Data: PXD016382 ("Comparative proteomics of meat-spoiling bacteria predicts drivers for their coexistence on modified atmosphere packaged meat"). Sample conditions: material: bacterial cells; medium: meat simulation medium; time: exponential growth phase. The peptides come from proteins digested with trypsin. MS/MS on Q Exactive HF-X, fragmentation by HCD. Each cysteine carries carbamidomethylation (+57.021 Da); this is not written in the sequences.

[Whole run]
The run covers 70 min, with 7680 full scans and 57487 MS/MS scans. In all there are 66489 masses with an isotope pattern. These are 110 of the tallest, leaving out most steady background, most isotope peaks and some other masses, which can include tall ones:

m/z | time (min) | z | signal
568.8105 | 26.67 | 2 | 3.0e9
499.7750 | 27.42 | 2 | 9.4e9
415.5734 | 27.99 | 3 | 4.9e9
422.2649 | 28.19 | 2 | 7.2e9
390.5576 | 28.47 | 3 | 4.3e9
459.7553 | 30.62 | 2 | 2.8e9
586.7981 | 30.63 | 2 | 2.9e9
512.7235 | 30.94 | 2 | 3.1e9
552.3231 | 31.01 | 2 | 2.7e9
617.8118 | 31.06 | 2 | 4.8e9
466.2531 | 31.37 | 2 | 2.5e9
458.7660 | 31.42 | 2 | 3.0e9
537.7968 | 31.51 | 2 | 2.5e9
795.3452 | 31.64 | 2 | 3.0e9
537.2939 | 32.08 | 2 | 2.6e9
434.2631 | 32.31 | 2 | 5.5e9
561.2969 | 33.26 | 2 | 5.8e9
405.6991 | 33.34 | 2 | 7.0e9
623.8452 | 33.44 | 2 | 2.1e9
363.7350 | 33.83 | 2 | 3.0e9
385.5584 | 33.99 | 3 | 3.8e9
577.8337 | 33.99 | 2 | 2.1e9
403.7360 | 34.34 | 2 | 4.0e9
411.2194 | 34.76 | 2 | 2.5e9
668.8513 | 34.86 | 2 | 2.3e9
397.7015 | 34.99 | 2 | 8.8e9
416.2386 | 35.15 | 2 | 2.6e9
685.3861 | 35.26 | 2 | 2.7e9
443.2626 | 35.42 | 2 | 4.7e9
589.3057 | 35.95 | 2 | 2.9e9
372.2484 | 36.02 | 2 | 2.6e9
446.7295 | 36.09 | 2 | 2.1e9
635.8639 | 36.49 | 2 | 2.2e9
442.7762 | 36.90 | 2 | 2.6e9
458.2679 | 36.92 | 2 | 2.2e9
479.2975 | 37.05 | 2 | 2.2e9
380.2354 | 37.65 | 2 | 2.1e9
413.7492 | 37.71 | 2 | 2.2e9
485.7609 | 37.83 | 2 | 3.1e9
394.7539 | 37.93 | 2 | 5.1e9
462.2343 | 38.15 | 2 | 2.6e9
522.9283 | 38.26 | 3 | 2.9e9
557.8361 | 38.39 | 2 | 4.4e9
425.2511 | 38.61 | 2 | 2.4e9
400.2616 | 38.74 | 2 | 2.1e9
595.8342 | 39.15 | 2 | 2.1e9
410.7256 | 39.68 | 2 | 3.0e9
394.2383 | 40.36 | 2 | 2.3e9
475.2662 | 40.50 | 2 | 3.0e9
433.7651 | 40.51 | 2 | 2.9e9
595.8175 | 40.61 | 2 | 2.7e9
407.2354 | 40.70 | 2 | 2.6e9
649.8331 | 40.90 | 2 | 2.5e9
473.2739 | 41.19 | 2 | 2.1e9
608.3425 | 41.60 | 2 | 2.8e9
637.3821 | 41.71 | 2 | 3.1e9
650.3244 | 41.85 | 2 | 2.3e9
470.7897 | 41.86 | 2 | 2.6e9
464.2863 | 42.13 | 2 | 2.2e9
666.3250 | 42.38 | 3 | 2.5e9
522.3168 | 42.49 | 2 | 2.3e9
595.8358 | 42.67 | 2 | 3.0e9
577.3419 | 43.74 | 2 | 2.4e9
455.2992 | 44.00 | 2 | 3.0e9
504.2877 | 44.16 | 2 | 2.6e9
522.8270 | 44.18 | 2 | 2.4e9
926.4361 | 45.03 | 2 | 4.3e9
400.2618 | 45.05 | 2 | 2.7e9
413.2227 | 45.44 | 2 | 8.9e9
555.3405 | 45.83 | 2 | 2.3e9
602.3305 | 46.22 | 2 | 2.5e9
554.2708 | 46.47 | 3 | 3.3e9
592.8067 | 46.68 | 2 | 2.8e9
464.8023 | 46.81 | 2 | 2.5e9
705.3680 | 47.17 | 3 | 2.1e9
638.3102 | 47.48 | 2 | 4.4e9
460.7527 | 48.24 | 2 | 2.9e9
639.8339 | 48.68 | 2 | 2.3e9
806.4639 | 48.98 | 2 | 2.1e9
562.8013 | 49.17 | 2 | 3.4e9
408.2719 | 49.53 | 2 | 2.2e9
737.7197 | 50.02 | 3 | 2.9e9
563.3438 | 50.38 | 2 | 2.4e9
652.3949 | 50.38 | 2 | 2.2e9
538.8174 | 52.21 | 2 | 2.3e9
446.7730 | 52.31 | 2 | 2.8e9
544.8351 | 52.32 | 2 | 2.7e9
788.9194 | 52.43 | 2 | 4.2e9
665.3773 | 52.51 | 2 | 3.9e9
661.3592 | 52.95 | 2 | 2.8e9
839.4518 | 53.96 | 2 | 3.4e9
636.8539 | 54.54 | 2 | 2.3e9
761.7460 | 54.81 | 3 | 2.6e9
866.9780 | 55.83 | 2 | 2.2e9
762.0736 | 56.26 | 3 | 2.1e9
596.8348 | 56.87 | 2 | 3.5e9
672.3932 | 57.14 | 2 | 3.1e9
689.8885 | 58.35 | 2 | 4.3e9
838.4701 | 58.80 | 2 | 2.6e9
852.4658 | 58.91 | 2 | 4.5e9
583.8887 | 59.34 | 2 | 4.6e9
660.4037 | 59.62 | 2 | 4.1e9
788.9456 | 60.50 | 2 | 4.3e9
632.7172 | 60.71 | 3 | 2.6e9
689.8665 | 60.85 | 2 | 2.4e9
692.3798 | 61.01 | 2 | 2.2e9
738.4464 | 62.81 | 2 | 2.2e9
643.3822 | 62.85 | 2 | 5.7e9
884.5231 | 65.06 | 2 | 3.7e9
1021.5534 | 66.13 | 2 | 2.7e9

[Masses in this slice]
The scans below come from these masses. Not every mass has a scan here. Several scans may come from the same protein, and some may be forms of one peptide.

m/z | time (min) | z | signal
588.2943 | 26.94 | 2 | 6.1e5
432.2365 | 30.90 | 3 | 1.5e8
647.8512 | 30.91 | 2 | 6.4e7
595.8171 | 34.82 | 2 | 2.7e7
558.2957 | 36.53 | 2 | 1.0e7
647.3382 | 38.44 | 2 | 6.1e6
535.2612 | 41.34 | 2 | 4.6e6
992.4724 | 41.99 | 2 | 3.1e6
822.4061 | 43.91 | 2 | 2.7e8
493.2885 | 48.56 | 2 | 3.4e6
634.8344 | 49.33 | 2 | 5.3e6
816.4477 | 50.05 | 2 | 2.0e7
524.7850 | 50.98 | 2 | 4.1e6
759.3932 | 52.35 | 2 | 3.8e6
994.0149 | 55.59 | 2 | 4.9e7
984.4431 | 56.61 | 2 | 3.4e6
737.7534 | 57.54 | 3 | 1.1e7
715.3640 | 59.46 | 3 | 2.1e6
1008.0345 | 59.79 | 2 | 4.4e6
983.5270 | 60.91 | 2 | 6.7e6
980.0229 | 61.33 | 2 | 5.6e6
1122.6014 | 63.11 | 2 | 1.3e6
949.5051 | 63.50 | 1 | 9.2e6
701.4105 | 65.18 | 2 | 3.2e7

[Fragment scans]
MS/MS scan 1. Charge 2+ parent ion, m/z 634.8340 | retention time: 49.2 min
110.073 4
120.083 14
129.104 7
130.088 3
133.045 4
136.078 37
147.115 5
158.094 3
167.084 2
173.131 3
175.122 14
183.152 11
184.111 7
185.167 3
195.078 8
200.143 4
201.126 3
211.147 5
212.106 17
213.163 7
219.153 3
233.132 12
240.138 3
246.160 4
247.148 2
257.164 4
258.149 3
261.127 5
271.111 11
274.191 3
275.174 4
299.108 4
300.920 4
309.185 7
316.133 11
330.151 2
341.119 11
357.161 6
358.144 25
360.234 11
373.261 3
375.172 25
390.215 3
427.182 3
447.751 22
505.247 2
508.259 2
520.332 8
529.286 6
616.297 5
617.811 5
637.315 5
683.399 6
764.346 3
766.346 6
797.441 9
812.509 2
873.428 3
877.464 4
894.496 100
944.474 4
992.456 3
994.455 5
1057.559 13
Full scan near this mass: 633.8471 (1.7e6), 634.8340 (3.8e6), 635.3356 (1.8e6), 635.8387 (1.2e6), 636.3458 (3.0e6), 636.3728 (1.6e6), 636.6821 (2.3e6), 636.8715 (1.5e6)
Ions assigned:
175.122  y1 +R
274.191  y2 +V
373.261  y3 +V
520.332  y4 +F
683.399  y5 +Y
797.441  y6 +N
894.496  y7 +P
447.751  y7^2
1057.559  y8 +Y
529.286  y8^2
212.106  b2 +NP
375.172  b3 +Y
158.094  y1-NH3
257.164  y2-NH3
877.464  y7-NH3
195.078  b2-NH3
357.161  b3-H2O
358.144  b3-NH3
184.111  a2
219.153  int(FV-CO)
233.132  int(PY-CO)
247.148  int(FV)
261.127  int(PY)
120.083  imm. F
136.078  imm. Y
Shortlist: {"NPYPNYFVVR": "secure, 99%"}

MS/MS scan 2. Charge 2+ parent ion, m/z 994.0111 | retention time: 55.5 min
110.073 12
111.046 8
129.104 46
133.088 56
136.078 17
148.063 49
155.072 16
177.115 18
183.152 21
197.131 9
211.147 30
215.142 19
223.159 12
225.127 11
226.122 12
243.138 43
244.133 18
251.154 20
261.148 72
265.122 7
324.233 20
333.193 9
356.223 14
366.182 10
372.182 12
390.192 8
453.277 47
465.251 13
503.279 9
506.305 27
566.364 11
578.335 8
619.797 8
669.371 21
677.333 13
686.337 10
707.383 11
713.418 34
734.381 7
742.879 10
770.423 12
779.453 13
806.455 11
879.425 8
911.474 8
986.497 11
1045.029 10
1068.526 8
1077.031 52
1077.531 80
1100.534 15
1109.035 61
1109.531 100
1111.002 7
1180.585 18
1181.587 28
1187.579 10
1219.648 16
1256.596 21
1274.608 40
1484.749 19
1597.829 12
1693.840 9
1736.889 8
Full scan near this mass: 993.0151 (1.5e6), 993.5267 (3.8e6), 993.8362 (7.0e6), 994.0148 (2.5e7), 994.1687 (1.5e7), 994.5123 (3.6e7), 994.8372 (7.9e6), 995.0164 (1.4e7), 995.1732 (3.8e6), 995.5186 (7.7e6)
Ions assigned:
148.063  y1 +E
261.148  y2 +L
390.192  y3 +E
503.279  y4 +L
713.418  y6 +PL
506.305  b4
669.371  b5 +Y
770.423  b6 +T
986.497  b8 +TD
1100.534  b9 +N
1187.579  b10 +S
1274.608  b11 +S
686.337  b12^2 +P
1484.749  b13 +L
742.879  b13^2
1597.829  b14 +L
243.138  y2-H2O
372.182  y3-H2O
1256.596  b11-H2O
677.333  b12-H2O^2
911.474  b16-H2O^2
324.233  int(PLL)
356.223  int(LLE)
453.277  int(PLLE)
566.364  int(PLLEL)
136.078  imm. Y
Shortlist: {"KTYIYTTDNSSPLLELE": "secure, 99%"}

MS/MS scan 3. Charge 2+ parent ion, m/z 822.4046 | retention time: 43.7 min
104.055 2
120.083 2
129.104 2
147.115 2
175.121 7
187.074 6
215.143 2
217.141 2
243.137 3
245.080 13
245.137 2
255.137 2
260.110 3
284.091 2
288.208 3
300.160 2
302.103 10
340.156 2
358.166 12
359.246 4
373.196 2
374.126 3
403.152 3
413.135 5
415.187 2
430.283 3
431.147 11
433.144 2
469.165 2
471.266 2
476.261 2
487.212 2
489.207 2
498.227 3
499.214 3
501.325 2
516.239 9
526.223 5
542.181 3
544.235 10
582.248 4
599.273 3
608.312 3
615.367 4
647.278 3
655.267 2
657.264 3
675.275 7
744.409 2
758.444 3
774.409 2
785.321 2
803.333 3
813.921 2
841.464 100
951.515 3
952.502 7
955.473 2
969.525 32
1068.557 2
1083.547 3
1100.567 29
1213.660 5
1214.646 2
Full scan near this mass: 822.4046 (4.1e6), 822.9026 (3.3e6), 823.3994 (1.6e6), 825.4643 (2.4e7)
Ions assigned:
175.121  y1 +R
288.208  y2 +I
359.246  y3 +A
430.283  y4 +A
501.325  y5 +A
615.367  y6 +N
744.409  y7 +E
841.464  y8 +P
969.525  y9 +Q
1100.567  y10 +M
1213.660  y11 +L
187.074  b2 +GE
302.103  b3 +D
431.147  b4 +E
544.235  b5 +L
675.275  b6 +M
803.333  b7 +Q
951.515  y9-H2O
952.502  y9-NH3
476.261  y9-H2O^2
1083.547  y10-NH3
284.091  b3-H2O
413.135  b4-H2O
526.223  b5-H2O
657.264  b6-H2O
785.321  b7-H2O
403.152  a4
516.239  a5
647.278  a6
215.143  int(EL-CO)
217.141  int(LM-CO)
243.137  int(EL)
245.080  int(ED)
245.137  int(LM)
260.110  int(MQ)
340.156  int(DEL-H2O)
358.166  int(DEL)
373.196  int(LMQ)
374.126  int(EDE)
487.212  int(EDEL)
489.207  int(DELM)
104.055  imm. M
Shortlist: {"GEDELMQPENAAAIR": "secure, 99%"}

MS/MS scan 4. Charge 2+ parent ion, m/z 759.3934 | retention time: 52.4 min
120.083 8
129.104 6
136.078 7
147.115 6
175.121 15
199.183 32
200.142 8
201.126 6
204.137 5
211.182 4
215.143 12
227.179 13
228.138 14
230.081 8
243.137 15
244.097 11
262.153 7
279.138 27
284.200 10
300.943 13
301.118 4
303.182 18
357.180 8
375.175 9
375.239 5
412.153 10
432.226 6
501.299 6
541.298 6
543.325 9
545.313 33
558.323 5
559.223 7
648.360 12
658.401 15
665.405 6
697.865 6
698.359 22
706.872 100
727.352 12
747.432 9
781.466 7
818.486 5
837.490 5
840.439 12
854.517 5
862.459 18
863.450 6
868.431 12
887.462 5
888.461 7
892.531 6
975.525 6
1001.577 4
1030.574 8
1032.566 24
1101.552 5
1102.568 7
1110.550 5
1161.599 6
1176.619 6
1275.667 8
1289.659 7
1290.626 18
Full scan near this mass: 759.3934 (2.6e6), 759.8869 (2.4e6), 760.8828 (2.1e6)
Ions assigned:
175.121  y1 +R
262.153  y2 +S
375.239  y3 +L
648.360  y5 +CL
747.432  y6 +V
862.459  y7 +D
975.525  y8 +L
1032.566  y9 +G
1161.599  y10 +E
1275.667  y11 +N
243.137  b2 +LE
357.180  b3 +N
215.143  a2
Shortlist: {"LENEGLDVCLLSR": "secure, 99%"}

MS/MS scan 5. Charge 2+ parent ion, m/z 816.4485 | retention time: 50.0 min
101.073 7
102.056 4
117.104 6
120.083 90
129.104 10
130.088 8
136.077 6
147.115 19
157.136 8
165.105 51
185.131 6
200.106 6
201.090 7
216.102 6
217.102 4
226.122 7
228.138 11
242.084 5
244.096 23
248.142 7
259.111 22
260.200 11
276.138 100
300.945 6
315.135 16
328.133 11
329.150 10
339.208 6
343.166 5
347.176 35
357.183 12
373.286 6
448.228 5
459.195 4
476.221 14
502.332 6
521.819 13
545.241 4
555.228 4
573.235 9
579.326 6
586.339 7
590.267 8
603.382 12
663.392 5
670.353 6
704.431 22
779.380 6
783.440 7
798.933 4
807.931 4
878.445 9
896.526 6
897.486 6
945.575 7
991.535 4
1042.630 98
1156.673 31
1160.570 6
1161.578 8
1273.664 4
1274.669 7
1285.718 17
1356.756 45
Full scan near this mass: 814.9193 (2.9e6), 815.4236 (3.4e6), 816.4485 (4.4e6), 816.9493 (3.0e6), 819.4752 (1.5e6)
Ions assigned:
147.115  y1 +K
260.200  y2 +I
373.286  y3 +L
502.332  y4 +E
603.382  y5 +T
704.431  y6 +T
945.575  y8 +QL
1042.630  y9 +P
521.819  y9^2
1156.673  y10 +N
1285.718  y11 +E
1356.756  y12 +A
276.138  b2 +FQ
347.176  b3 +A
476.221  b4 +E
590.267  b5 +N
129.104  y1-H2O
130.088  y1-NH3
259.111  b2-NH3
459.195  b4-NH3
573.235  b5-NH3
248.142  a2
448.228  a4
807.931  parent-NH3^2
200.106  int(QA)
201.090  int(AE)
216.102  int(EN-CO)
226.122  int(PQ)
244.096  int(EN)
315.135  int(AEN)
329.150  int(QAE)
339.208  int(PQL)
670.353  int(PQLTTE)
101.073  imm. Q
102.056  imm. E
120.083  imm. F
Shortlist: {"FQAENPQLTTELIK": "secure, 99%"}

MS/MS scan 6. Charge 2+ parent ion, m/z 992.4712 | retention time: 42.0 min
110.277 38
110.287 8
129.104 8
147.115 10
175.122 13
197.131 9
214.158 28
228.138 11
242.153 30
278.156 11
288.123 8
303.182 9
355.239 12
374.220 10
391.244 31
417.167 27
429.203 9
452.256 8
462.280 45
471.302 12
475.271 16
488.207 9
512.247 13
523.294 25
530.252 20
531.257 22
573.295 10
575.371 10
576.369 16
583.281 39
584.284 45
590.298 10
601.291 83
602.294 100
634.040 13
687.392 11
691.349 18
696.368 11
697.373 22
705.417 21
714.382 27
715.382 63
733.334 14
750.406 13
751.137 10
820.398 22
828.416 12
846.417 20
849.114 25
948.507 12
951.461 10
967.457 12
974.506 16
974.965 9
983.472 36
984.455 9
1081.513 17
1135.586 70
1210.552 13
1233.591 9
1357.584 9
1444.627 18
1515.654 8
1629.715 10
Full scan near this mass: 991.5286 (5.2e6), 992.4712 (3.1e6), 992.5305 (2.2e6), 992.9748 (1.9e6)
Ions assigned:
175.122  y1 +R
303.182  y2 +Q
374.220  y3 +A
475.271  y4 +T
590.298  y5 +D
691.349  y6 +T
820.398  y7 +E
967.457  y8 +F
1081.513  y9 +N
1210.552  y10 +E
1357.584  y11 +M(ox)
1444.627  y12 +S
1515.654  y13 +A
1629.715  y14 +N
242.153  b2 +QI
355.239  b3 +L
452.256  b4-NH3
523.294  b5-NH3
214.158  a2
983.472  parent-H2O^2
Shortlist: {"QILNASM(ox)ENFETDTAQR": "secure, 99%"}

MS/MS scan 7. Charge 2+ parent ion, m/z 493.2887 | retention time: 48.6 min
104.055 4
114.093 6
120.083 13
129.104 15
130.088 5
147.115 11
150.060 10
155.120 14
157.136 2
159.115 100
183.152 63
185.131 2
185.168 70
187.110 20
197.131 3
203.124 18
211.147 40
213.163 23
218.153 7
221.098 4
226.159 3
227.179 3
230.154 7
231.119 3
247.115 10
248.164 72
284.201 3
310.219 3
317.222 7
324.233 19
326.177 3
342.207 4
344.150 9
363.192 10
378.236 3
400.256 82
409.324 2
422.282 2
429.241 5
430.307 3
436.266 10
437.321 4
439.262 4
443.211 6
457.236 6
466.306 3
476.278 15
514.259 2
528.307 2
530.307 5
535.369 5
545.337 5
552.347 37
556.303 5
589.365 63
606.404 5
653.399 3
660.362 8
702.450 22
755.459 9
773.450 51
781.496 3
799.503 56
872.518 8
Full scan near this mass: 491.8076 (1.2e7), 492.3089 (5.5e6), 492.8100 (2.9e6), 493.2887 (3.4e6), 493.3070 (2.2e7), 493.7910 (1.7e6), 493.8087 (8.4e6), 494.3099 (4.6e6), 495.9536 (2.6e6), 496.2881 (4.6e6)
Ions assigned:
429.241  y4
528.307  y5 +V
342.207  b3 +KVN
457.236  b4 +D
556.303  b5 +V
Shortlist: {"KVNDVPANK via the M+1 peak": "outside chance, 30%"}

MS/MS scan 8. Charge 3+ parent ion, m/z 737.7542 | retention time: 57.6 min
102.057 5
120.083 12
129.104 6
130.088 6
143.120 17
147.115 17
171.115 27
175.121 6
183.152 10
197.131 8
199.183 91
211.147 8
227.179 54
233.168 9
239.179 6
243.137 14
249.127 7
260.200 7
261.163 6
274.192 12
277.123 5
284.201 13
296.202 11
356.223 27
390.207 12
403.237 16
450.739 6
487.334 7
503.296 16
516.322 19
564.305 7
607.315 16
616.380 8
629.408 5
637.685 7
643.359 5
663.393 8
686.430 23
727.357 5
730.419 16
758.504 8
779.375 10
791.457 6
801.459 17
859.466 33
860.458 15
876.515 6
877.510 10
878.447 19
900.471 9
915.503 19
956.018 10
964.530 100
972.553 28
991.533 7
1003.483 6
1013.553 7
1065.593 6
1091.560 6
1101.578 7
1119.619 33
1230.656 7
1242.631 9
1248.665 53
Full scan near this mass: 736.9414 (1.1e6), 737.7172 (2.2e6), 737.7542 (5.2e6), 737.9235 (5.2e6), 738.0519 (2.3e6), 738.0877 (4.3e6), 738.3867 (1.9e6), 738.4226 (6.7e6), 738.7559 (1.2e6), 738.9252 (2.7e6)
Ions assigned:
175.121  y1 +R
274.192  y2 +V
403.237  y3 +E
516.322  y4 +I
629.408  y5 +I
686.430  y6 +G
801.459  y7 +N(deam)
915.503  y8 +N
964.530  y17^2
643.359  y17^3
171.115  b2 +GL
284.201  b3 +L
956.018  y17-NH3^2
143.120  a2
356.223  int(IIE)
102.057  imm. E
Shortlist: {"GLLPGYRPELSLNN(deam)GIIEVR": "secure, 99%"}

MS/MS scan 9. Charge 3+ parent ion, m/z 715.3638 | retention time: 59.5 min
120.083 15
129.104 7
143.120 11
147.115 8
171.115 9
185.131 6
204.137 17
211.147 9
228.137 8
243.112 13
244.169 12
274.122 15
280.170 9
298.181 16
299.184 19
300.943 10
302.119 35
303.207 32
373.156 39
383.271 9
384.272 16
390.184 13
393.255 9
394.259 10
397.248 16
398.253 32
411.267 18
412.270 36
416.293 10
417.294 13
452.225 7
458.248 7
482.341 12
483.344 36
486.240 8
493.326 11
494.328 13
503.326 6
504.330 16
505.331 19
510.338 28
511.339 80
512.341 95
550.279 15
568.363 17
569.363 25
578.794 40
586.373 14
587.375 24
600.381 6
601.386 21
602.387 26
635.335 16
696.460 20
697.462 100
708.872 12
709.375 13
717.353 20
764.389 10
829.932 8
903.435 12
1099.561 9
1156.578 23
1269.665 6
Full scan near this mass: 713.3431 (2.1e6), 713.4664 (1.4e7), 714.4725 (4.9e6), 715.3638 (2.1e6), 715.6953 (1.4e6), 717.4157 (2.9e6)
Ions assigned:
717.353  y6
903.435  y7 +W
1099.561  y9 +PV
550.279  y9^2
1156.578  y10 +G
578.794  y10^2
1269.665  y11 +I
635.335  y11^2
708.872  y12^2 +F
829.932  y14^2 +NQ
302.119  b3 +D(-h2o)GF
373.156  b4 +A
486.240  b5 +L
764.389  y13-NH3^2
274.122  a3
458.248  a5
390.184  int(NQF)
120.083  imm. F
709.375  y12^2 iso1
Shortlist: {"D(-h2o)GFALNQFIGPVWHGAYNR": "probable, 85%"}

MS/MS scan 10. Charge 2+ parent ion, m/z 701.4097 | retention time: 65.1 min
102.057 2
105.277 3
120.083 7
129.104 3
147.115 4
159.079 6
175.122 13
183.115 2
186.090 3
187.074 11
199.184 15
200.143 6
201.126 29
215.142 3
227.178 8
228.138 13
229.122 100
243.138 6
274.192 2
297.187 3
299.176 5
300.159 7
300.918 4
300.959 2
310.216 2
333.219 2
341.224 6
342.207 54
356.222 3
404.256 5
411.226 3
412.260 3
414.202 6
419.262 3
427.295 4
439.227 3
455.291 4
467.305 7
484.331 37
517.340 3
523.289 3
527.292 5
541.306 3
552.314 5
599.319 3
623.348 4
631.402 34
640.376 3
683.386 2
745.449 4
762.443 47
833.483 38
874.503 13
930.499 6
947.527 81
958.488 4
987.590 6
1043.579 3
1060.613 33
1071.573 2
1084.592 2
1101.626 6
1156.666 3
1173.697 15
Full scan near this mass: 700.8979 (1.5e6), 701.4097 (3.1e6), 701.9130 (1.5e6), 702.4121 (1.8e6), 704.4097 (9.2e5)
Ions assigned:
175.122  y1 +R
274.192  y2 +V
484.331  y4 +PL
631.402  y5 +F
762.443  y6 +M
833.483  y7 +A
947.527  y8 +N
1060.613  y9 +L
1173.697  y10 +L
229.122  b2 +VE
342.207  b3 +L
455.291  b4 +L
640.376  b6 +NA
467.305  y4-NH3
930.499  y8-NH3
1043.579  y9-NH3
1156.666  y10-NH3
552.314  b5-NH3
623.348  b6-NH3
201.126  a2
427.295  a4
186.090  int(NA)
199.184  int(LL-CO)
200.143  int(LN-CO)
215.142  int(EL-CO)
227.178  int(LL)
228.138  int(LN)
243.138  int(EL)
299.176  int(LNA)
310.216  int(PLV)
341.224  int(LLN)
356.222  int(ELL)
412.260  int(LLNA)
102.057  imm. E
120.083  imm. F
Shortlist: {"VELLNAMFPLVR": "secure, 99%"}

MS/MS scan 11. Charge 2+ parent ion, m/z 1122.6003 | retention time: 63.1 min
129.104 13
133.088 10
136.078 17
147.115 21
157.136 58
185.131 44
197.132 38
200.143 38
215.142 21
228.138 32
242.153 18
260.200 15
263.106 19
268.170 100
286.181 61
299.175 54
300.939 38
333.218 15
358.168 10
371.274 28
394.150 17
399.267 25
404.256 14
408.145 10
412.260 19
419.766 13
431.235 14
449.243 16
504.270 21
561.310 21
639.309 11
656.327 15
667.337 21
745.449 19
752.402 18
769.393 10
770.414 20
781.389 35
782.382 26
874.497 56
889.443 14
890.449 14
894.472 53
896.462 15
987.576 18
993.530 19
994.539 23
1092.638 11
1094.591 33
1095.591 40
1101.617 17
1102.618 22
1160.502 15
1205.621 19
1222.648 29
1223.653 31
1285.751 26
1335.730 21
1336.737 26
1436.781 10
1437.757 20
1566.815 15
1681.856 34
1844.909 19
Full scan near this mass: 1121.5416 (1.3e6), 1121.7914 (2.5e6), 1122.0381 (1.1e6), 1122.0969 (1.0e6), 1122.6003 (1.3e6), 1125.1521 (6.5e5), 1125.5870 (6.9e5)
Ions assigned:
147.115  y1 +K
260.200  y2 +I
504.270  y4 +DE
667.337  y5 +Y
781.389  y6 +N
894.472  y7 +L
993.530  y8 +V
1094.591  y9 +T
1222.648  y10 +Q
1335.730  y11 +L
1436.781  y12 +T
215.142  b2 +LT
286.181  b3 +A
399.267  b4 +L
129.104  y1-H2O
1205.621  y10-NH3
197.132  b2-H2O
268.170  b3-H2O
889.443  b8-H2O
358.168  int(DEI)
408.145  int(YDE)
449.243  int(TALY)
136.078  imm. Y
890.449  b8-H2O iso1
994.539  y8 iso1
1095.591  y9 iso1
1223.653  y10 iso1
1336.737  y11 iso1
Shortlist: {"LTALYDETLQTVLNYDEIK via the M+2 peak": "secure, 98%"}

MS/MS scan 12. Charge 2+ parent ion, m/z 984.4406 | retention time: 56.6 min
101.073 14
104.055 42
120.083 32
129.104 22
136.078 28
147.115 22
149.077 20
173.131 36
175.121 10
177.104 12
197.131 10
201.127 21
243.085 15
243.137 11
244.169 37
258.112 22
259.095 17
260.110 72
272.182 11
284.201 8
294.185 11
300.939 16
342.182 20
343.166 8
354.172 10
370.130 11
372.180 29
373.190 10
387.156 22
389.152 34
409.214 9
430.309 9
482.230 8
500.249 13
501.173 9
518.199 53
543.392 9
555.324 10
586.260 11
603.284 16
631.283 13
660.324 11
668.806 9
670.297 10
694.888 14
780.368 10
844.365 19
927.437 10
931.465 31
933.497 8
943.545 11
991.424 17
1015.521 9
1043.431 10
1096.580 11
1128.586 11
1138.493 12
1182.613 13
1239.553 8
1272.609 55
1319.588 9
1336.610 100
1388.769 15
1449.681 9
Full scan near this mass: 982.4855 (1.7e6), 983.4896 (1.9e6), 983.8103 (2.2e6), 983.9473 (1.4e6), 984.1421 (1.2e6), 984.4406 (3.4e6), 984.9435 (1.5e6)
Ions assigned:
147.115  y1 +K
294.185  y2 +F
409.214  y3 +D
670.297  y5 +NM(ox)
844.365  y7 +SS
991.424  y8 +F
1138.493  y9 +F
1239.553  y10 +T
1336.610  y11 +P
668.806  y11^2
1449.681  y12 +L
260.110  b2 +MQ
389.152  b3 +E
518.199  b4 +E
631.283  b5 +L
129.104  y1-H2O
780.368  y7-CH4SO
927.437  y8-CH4SO
1272.609  y11-CH4SO
1319.588  y11-NH3
243.085  b2-NH3
501.173  b4-NH3
354.172  int(EEL-H2O)
372.180  int(EEL)
387.156  int(QEE)
101.073  imm. Q
104.055  imm. M
120.083  imm. F
Shortlist: {"MQEELPTFFSSNM(ox)DFK via the M+1 peak": "probable, 90%"}

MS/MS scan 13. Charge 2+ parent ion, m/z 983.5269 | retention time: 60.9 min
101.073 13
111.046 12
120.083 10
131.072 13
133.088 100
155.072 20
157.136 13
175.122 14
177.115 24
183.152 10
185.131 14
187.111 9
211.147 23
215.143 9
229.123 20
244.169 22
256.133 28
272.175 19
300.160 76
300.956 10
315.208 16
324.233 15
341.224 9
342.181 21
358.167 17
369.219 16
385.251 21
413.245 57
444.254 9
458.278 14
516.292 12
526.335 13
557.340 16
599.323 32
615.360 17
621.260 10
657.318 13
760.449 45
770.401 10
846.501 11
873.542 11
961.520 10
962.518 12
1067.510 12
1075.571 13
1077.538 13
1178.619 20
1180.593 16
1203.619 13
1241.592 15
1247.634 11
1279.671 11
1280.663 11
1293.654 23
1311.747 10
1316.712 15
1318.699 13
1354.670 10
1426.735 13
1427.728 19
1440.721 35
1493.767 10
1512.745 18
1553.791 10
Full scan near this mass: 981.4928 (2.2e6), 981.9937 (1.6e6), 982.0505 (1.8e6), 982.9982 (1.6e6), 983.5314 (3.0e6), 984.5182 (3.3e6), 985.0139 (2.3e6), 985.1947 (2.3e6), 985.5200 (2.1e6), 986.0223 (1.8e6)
Ions assigned:
244.169  y2 +PK
315.208  y3 +A
444.254  y4 +E
557.340  y5 +L
1178.619  y11
1293.654  y12 +D
1440.721  y13 +F
185.131  b2 +AI
300.160  b3 +D
413.245  b4 +L
526.335  b5 +L
157.136  a2
385.251  a4
120.083  imm. F
Shortlist: {"AIDLLFDGSNYTVLEAPK": "secure, 99%"}

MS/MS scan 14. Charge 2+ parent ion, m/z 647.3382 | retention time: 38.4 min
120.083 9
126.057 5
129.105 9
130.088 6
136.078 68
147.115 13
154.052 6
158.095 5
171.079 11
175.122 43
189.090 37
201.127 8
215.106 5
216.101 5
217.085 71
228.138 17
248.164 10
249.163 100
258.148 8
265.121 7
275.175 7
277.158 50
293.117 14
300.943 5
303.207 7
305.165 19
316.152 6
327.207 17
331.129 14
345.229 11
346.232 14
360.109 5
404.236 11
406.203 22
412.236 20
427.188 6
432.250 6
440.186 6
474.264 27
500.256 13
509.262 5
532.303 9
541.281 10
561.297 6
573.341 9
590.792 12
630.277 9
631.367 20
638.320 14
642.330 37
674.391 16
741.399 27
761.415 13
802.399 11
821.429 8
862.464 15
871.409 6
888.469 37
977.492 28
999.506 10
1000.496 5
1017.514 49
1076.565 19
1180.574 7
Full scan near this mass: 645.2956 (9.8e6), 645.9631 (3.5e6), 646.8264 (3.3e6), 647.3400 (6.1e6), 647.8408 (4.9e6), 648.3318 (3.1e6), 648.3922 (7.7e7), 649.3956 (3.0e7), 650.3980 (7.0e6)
Ions assigned:
147.115  y1 +K
275.175  y2 +Q
412.236  y3 +H
541.281  y4 +E
642.330  y5 +T
741.399  y6 +V
888.469  y7 +F
1017.514  y8 +E
509.262  y8^2
1180.574  y9 +Y
590.792  y9^2
277.158  b2 +LY
406.203  b3 +E
129.105  y1-H2O
130.088  y1-NH3
258.148  y2-NH3
999.506  y8-H2O
1000.496  y8-NH3
500.256  y8-H2O^2
249.163  a2
201.127  int(VT)
265.121  int(YE-CO)
293.117  int(YE)
440.186  int(YEF)
120.083  imm. F
136.078  imm. Y
Shortlist: {"LYEFVTEHQK": "secure, 99%"}
Probable co-eluting peptide: SEVDTSIEEGVK, 2+, precursor 646.82. Ions: b2 217.085, y3 303.207, y4 432.250, y5 561.297, y7 761.415, y8 862.464, y9 977.492, y10 1076.565

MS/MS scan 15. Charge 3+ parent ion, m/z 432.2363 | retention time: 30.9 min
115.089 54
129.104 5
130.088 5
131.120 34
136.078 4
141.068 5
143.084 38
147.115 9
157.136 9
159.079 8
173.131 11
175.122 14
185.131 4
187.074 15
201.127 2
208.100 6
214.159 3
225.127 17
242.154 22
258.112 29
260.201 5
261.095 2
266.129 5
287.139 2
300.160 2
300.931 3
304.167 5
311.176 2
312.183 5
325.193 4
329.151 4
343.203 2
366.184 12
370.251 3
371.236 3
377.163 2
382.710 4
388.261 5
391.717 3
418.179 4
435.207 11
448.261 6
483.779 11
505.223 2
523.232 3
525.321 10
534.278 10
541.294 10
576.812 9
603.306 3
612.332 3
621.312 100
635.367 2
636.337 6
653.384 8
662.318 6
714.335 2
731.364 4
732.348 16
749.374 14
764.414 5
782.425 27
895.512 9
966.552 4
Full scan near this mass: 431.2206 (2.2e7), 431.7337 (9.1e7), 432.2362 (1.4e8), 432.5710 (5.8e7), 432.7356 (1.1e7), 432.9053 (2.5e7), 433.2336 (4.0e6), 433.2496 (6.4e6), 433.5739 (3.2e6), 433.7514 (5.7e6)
Ions assigned:
147.115  y1 +K
260.201  y2 +L
388.261  y3 +Q
525.321  y4 +H
653.384  y5 +Q
782.425  y6 +E
391.717  y6^2
895.512  y7 +I
448.261  y7^2
966.552  y8 +A
483.779  y8^2
541.294  y9^2 +D
576.812  y10^2 +A
612.332  y11^2 +A
143.084  b2 +AA
329.151  b4 +AD
129.104  y1-H2O
130.088  y1-NH3
370.251  y3-H2O
371.236  y3-NH3
764.414  y6-H2O
382.710  y6-H2O^2
115.089  a2
258.112  int(AAD)
300.160  int(DAI)
523.232  int(EQHQ)
Shortlist: {"AAADAIEQHQLK": "secure, 99%"}

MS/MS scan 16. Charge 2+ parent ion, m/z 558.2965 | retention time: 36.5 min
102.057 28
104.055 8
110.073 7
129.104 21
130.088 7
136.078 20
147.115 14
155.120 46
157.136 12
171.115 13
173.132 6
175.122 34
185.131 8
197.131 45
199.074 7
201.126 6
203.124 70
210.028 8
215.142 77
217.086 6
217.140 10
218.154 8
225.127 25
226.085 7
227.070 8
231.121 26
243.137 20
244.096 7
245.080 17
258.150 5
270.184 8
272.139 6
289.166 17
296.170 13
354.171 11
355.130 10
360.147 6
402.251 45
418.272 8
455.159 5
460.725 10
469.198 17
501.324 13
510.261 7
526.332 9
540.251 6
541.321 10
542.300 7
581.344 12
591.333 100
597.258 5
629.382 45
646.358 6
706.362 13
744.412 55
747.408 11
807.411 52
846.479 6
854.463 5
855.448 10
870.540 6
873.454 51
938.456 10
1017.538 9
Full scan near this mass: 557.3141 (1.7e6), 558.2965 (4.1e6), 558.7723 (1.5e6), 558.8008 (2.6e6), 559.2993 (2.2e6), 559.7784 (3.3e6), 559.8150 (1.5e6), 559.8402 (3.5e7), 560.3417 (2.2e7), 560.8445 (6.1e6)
Ions assigned:
175.122  y1 +R
289.166  y2 +N
402.251  y3 +I
501.324  y4 +V
629.382  y6 +AG
744.412  y7 +D
873.454  y8 +E
243.137  b2 +EL
272.139  y2-NH3
541.321  y5-NH3
855.448  y8-H2O
225.127  b2-H2O
354.171  b3-H2O
469.198  b4-H2O
597.258  b6-H2O
102.057  a1
215.142  a2
244.096  int(DAG)
Shortlist: {"ELEDAGVINR": "secure, 99%"}
Probable co-eluting peptide: VAVVTGSAGGLGK, 2+, precursor 558.33. Ions: y1 147.115, b2 171.115, b3 270.184, y8 646.358, y9 747.408, y10 846.479

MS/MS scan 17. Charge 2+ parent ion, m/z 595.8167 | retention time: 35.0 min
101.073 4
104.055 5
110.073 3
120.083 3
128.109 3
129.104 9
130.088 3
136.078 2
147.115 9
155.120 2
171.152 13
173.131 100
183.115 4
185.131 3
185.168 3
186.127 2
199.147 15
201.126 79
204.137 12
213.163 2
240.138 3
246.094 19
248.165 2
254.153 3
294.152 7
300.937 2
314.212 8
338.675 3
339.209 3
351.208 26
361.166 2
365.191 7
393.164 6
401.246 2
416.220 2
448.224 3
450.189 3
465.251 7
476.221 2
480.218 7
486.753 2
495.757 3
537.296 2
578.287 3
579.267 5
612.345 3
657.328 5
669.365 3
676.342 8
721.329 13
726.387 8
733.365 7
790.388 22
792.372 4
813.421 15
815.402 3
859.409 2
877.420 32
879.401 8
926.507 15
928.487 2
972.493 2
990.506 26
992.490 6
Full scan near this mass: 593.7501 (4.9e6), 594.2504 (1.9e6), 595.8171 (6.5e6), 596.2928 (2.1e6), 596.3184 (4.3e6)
Ions assigned:
147.115  y1 +K
294.152  y2 +M(ox)
365.191  y3 +A
480.218  y4 +D
676.342  y6 +PV
338.675  y6^2
733.365  y7 +G
790.388  y8 +G
877.420  y9 +S
990.506  y10 +L
495.757  y10^2
201.126  b2 +TV
314.212  b3 +L
401.246  b4 +S
612.345  b7 +GGP
129.104  y1-H2O
130.088  y1-NH3
416.220  y4-CH4SO
669.365  y7-CH4SO
726.387  y8-CH4SO
813.421  y9-CH4SO
859.409  y9-H2O
926.507  y10-CH4SO
972.493  y10-H2O
486.753  y10-H2O^2
183.115  b2-H2O
173.131  a2
185.168  int(VL-CO)
213.163  int(VL)
254.153  int(GPV)
104.055  imm. M
Shortlist: {"TVLSGGPVDAM(ox)K": "secure, 99%"}

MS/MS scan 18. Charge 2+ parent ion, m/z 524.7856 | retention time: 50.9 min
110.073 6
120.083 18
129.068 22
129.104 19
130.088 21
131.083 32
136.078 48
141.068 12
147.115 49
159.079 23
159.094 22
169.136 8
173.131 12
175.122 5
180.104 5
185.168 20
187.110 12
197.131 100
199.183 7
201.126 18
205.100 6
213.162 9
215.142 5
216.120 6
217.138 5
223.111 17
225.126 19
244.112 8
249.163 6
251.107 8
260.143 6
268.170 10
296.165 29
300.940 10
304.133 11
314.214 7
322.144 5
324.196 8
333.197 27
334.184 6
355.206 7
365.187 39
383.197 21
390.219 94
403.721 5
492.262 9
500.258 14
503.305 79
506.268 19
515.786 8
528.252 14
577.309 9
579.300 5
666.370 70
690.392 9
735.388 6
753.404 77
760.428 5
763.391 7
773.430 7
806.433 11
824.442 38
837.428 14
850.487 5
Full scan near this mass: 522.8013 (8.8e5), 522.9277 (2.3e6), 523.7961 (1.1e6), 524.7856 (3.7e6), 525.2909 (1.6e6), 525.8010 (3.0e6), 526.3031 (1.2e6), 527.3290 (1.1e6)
Ions assigned:
147.115  y1 +K
333.197  y2 +W
390.219  y3 +G
503.305  y4 +L
666.370  y5 +Y
753.404  y6 +S
824.442  y7 +A
225.126  b2 +(pyro)-EI
296.165  b3 +A
383.197  b4 +S
129.104  y1-H2O
130.088  y1-NH3
735.388  y6-H2O
806.433  y7-H2O
403.721  y7-H2O^2
365.187  b4-H2O
528.252  b5-H2O
197.131  a2
268.170  a3
131.083  int(AS-CO)
141.068  int(AS-H2O)
159.079  int(AS)
223.111  int(SY-CO)
244.112  int(GW)
251.107  int(SY)
304.133  int(ASY-H2O)
322.144  int(ASY)
136.078  imm. Y
159.094  imm. W
Shortlist: {"(pyro)-EIASYLGWK": "favoured, 75%"}

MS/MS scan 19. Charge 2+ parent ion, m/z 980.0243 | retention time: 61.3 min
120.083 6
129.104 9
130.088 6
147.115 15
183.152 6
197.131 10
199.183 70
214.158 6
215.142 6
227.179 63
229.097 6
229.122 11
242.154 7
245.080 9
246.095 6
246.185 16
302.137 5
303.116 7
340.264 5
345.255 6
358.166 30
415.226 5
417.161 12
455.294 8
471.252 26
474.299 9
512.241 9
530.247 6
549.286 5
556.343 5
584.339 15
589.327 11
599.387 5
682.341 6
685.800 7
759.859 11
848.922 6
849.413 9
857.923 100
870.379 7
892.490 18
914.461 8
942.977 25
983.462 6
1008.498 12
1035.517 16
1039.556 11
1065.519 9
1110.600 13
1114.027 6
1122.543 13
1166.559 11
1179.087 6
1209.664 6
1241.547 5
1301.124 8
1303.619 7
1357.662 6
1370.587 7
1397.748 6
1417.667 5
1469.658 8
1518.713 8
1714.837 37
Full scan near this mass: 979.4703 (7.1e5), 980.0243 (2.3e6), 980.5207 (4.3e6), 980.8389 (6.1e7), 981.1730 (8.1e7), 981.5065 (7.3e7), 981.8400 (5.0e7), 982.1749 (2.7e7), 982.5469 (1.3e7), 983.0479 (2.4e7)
Ions assigned:
147.115  y1 +K
512.241  y4 +YSD
682.341  y6 +GI
892.490  y8 +PL
1039.556  y9 +F
1110.600  y10 +A
1209.664  y11 +V
1397.748  y13 +ST
215.142  b2 +IT
415.226  b4 +EA
129.104  y1-H2O
130.088  y1-NH3
197.131  b2-H2O
120.083  imm. F
Shortlist: {"ITEAFSTVAFPLGIYSDK": "probable, 90%"}
Probable co-eluting peptide: LIIDELNNMGIPVTNHMSMLDDEVVK, 3+, precursor 980.84. Ions: b2 227.179, y2 246.185, b3 340.264, y3 345.255, b4 455.294, y4 474.299, b5 584.339, y5 589.327, y9 1035.517, y10 1166.559, y11 1303.619, y12 1417.667, y13 1518.713, y15 1714.837

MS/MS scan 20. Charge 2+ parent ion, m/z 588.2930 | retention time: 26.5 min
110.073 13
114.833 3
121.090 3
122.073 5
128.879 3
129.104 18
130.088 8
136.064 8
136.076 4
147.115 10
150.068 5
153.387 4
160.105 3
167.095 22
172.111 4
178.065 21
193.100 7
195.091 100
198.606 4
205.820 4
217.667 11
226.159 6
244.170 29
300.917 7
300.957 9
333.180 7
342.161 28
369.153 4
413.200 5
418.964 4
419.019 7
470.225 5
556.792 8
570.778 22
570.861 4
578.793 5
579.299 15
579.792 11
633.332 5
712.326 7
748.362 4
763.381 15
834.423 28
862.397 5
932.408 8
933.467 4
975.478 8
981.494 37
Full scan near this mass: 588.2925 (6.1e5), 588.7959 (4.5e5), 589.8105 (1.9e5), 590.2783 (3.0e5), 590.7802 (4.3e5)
Ions assigned:
147.115  y1 +K
333.180  y3 +GE
633.332  y6 +NSV
748.362  y7 +D
862.397  y8 +N
975.478  y9 +I
129.104  y1-H2O
130.088  y1-NH3
172.111  a2
578.793  parent-H2O^2
579.299  parent-H2O^2 iso1
Shortlist: {"QAINDNSVGEK via the M+1 peak": "uncertain, 55%", "Q(deam)AINDNSVGEK": "outside chance, 30%"}

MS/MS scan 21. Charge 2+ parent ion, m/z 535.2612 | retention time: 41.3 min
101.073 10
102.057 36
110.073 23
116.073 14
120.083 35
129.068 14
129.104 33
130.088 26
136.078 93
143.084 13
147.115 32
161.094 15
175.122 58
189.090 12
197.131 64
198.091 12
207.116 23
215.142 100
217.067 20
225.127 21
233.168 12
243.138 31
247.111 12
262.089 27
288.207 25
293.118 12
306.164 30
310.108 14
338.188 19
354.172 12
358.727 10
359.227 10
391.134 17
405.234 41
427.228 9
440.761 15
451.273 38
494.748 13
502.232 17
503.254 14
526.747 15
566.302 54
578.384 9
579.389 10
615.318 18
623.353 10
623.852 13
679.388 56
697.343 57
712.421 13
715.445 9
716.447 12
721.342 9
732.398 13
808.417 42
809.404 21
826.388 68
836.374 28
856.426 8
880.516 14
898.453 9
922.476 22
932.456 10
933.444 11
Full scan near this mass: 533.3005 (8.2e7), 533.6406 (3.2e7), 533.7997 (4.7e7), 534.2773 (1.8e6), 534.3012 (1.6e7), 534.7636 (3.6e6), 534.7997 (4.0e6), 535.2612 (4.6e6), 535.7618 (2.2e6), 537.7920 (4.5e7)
Ions assigned:
175.122  y1 +R
338.188  y2 +Y
451.273  y3 +L
566.302  y4 +D
679.388  y5 +L
922.476  y7 +NE
262.089  b2 +M(ox)N
391.134  b3 +E
198.091  b2-CH4SO
526.747  parent-NH3^2
102.057  imm. E
136.078  imm. Y
Shortlist: {"M(ox)NELDLYR": "secure, 99%"}

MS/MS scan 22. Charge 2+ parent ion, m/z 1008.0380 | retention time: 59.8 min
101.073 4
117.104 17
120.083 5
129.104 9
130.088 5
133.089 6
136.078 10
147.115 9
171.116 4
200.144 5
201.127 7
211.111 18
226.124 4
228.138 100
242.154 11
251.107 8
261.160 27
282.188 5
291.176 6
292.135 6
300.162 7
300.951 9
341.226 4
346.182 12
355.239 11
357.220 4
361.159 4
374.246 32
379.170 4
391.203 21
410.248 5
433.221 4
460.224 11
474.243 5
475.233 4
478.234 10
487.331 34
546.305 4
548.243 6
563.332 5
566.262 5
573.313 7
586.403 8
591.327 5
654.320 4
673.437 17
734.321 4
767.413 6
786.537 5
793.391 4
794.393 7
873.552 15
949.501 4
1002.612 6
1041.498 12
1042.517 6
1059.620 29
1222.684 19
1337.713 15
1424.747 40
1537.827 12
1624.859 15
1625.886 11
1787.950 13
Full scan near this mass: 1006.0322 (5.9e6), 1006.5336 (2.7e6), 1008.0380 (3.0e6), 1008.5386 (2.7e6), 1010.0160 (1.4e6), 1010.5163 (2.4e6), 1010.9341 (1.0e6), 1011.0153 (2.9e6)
Ions assigned:
147.115  y1 +K
261.160  y2 +N
374.246  y3 +L
487.331  y4 +I
586.403  y5 +V
673.437  y6 +S
873.552  y8 +SL
1059.620  y10 +GE
1222.684  y11 +Y
1337.713  y12 +D
1424.747  y13 +S
1537.827  y14 +L
1624.859  y15 +S
228.138  b2 +VQ
391.203  b3 +Y
478.234  b4 +S
591.327  b5 +L
793.391  b7 +SD
129.104  y1-H2O
130.088  y1-NH3
357.220  y3-NH3
949.501  y17-H2O^2
211.111  b2-NH3
460.224  b4-H2O
573.313  b5-H2O
200.144  a2
201.127  int(SL)
251.107  int(YS)
292.135  int(QY)
341.226  int(ILN)
101.073  imm. Q
136.078  imm. Y
Shortlist: {"VQYSLSDYGESLSVILNK": "secure, 99%"}

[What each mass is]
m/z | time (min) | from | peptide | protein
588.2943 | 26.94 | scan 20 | QAINDNSVGEK via the M+1 peak (uncertain) | Primosomal protein DnaI (A0A1D2JZY9)
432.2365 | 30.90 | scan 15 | AAADAIEQHQLK | thiD
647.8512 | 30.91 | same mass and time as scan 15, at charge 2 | AAADAIEQHQLK | thiD
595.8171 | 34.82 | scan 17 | TVLSGGPVDAM(ox)K | thiD
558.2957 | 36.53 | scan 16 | ELEDAGVINR | ytcD
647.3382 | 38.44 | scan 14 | LYEFVTEHQK | Primosomal protein DnaI (A0A1D2JZY9)
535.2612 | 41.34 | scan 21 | M(ox)NELDLYR | MarR family transcriptional regulator (A0A1D2LNZ8)
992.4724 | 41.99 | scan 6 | QILNASM(ox)ENFETDTAQR | Primosomal protein DnaI (A0A1D2JZY9)
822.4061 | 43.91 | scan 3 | GEDELMQPENAAAIR | thiD
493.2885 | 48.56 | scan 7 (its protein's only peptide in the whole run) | KVNDVPANK via the M+1 peak (only a guess) | potA, if the peptide is right (rests on one peptide)
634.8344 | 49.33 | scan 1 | NPYPNYFVVR | metQ
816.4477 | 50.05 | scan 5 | FQAENPQLTTELIK | Primosomal protein DnaI (A0A1D2JZY9)
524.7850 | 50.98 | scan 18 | (pyro)-EIASYLGWK (uncertain) | MarR family transcriptional regulator (A0A1D2LNZ8), if the peptide is right
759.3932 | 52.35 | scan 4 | LENEGLDVCLLSR | ytcD
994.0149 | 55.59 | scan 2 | KTYIYTTDNSSPLLELE | MarR family transcriptional regulator (A0A1D2LNZ8)
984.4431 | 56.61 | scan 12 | MQEELPTFFSSNM(ox)DFK via the M+1 peak | Primosomal protein DnaI (A0A1D2JZY9)
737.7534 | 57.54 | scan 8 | GLLPGYRPELSLNN(deam)GIIEVR | Primosomal protein DnaI (A0A1D2JZY9)
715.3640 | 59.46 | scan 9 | D(-h2o)GFALNQFIGPVWHGAYNR | thiD
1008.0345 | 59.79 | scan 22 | VQYSLSDYGESLSVILNK | ytcD
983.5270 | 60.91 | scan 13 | AIDLLFDGSNYTVLEAPK | thiD
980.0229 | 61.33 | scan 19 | ITEAFSTVAFPLGIYSDK | metQ
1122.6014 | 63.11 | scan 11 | LTALYDETLQTVLNYDEIK via the M+2 peak | Primosomal protein DnaI (A0A1D2JZY9)
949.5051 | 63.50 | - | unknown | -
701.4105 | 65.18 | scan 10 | VELLNAMFPLVR | Primosomal protein DnaI (A0A1D2JZY9)

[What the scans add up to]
- Scans 1 and 19: 2 peptides of Lipoprotein (metQ, A0A1D2KXD6). These scans cover residues 104-121 and 225-234 of its 271 residues.
- Scans 2 and 21: 2 peptides of MarR family transcriptional regulator (CNY62_07660, A0A1D2LNZ8). These scans cover residues 1-8 and 70-86 of its 86 residues. Scan 18 may belong here too.
- Scans 3, 9, 13, 15 and 17: 5 peptides of pyridoxal kinase (thiD, A0A1D2L2T2). These scans cover residues 68-79, 91-102, 114-128, 188-205 and 249-267 of its 270 residues.
- Scans 4, 16 and 22: 3 peptides of Transcriptional regulator (ytcD, A0A1D2KGF9). These scans cover residues 56-65, 75-92 and 104-116 of its 121 residues.
- Scans 5, 6, 8, 10, 11, 12, 14 and 20: 8 peptides of Primosomal protein DnaI (CNY62_08840, A0A1D2JZY9). These scans cover residues 18-36, 38-51, 57-66, 73-92, 120-148, 203-213 and 250-265 of its 307 residues.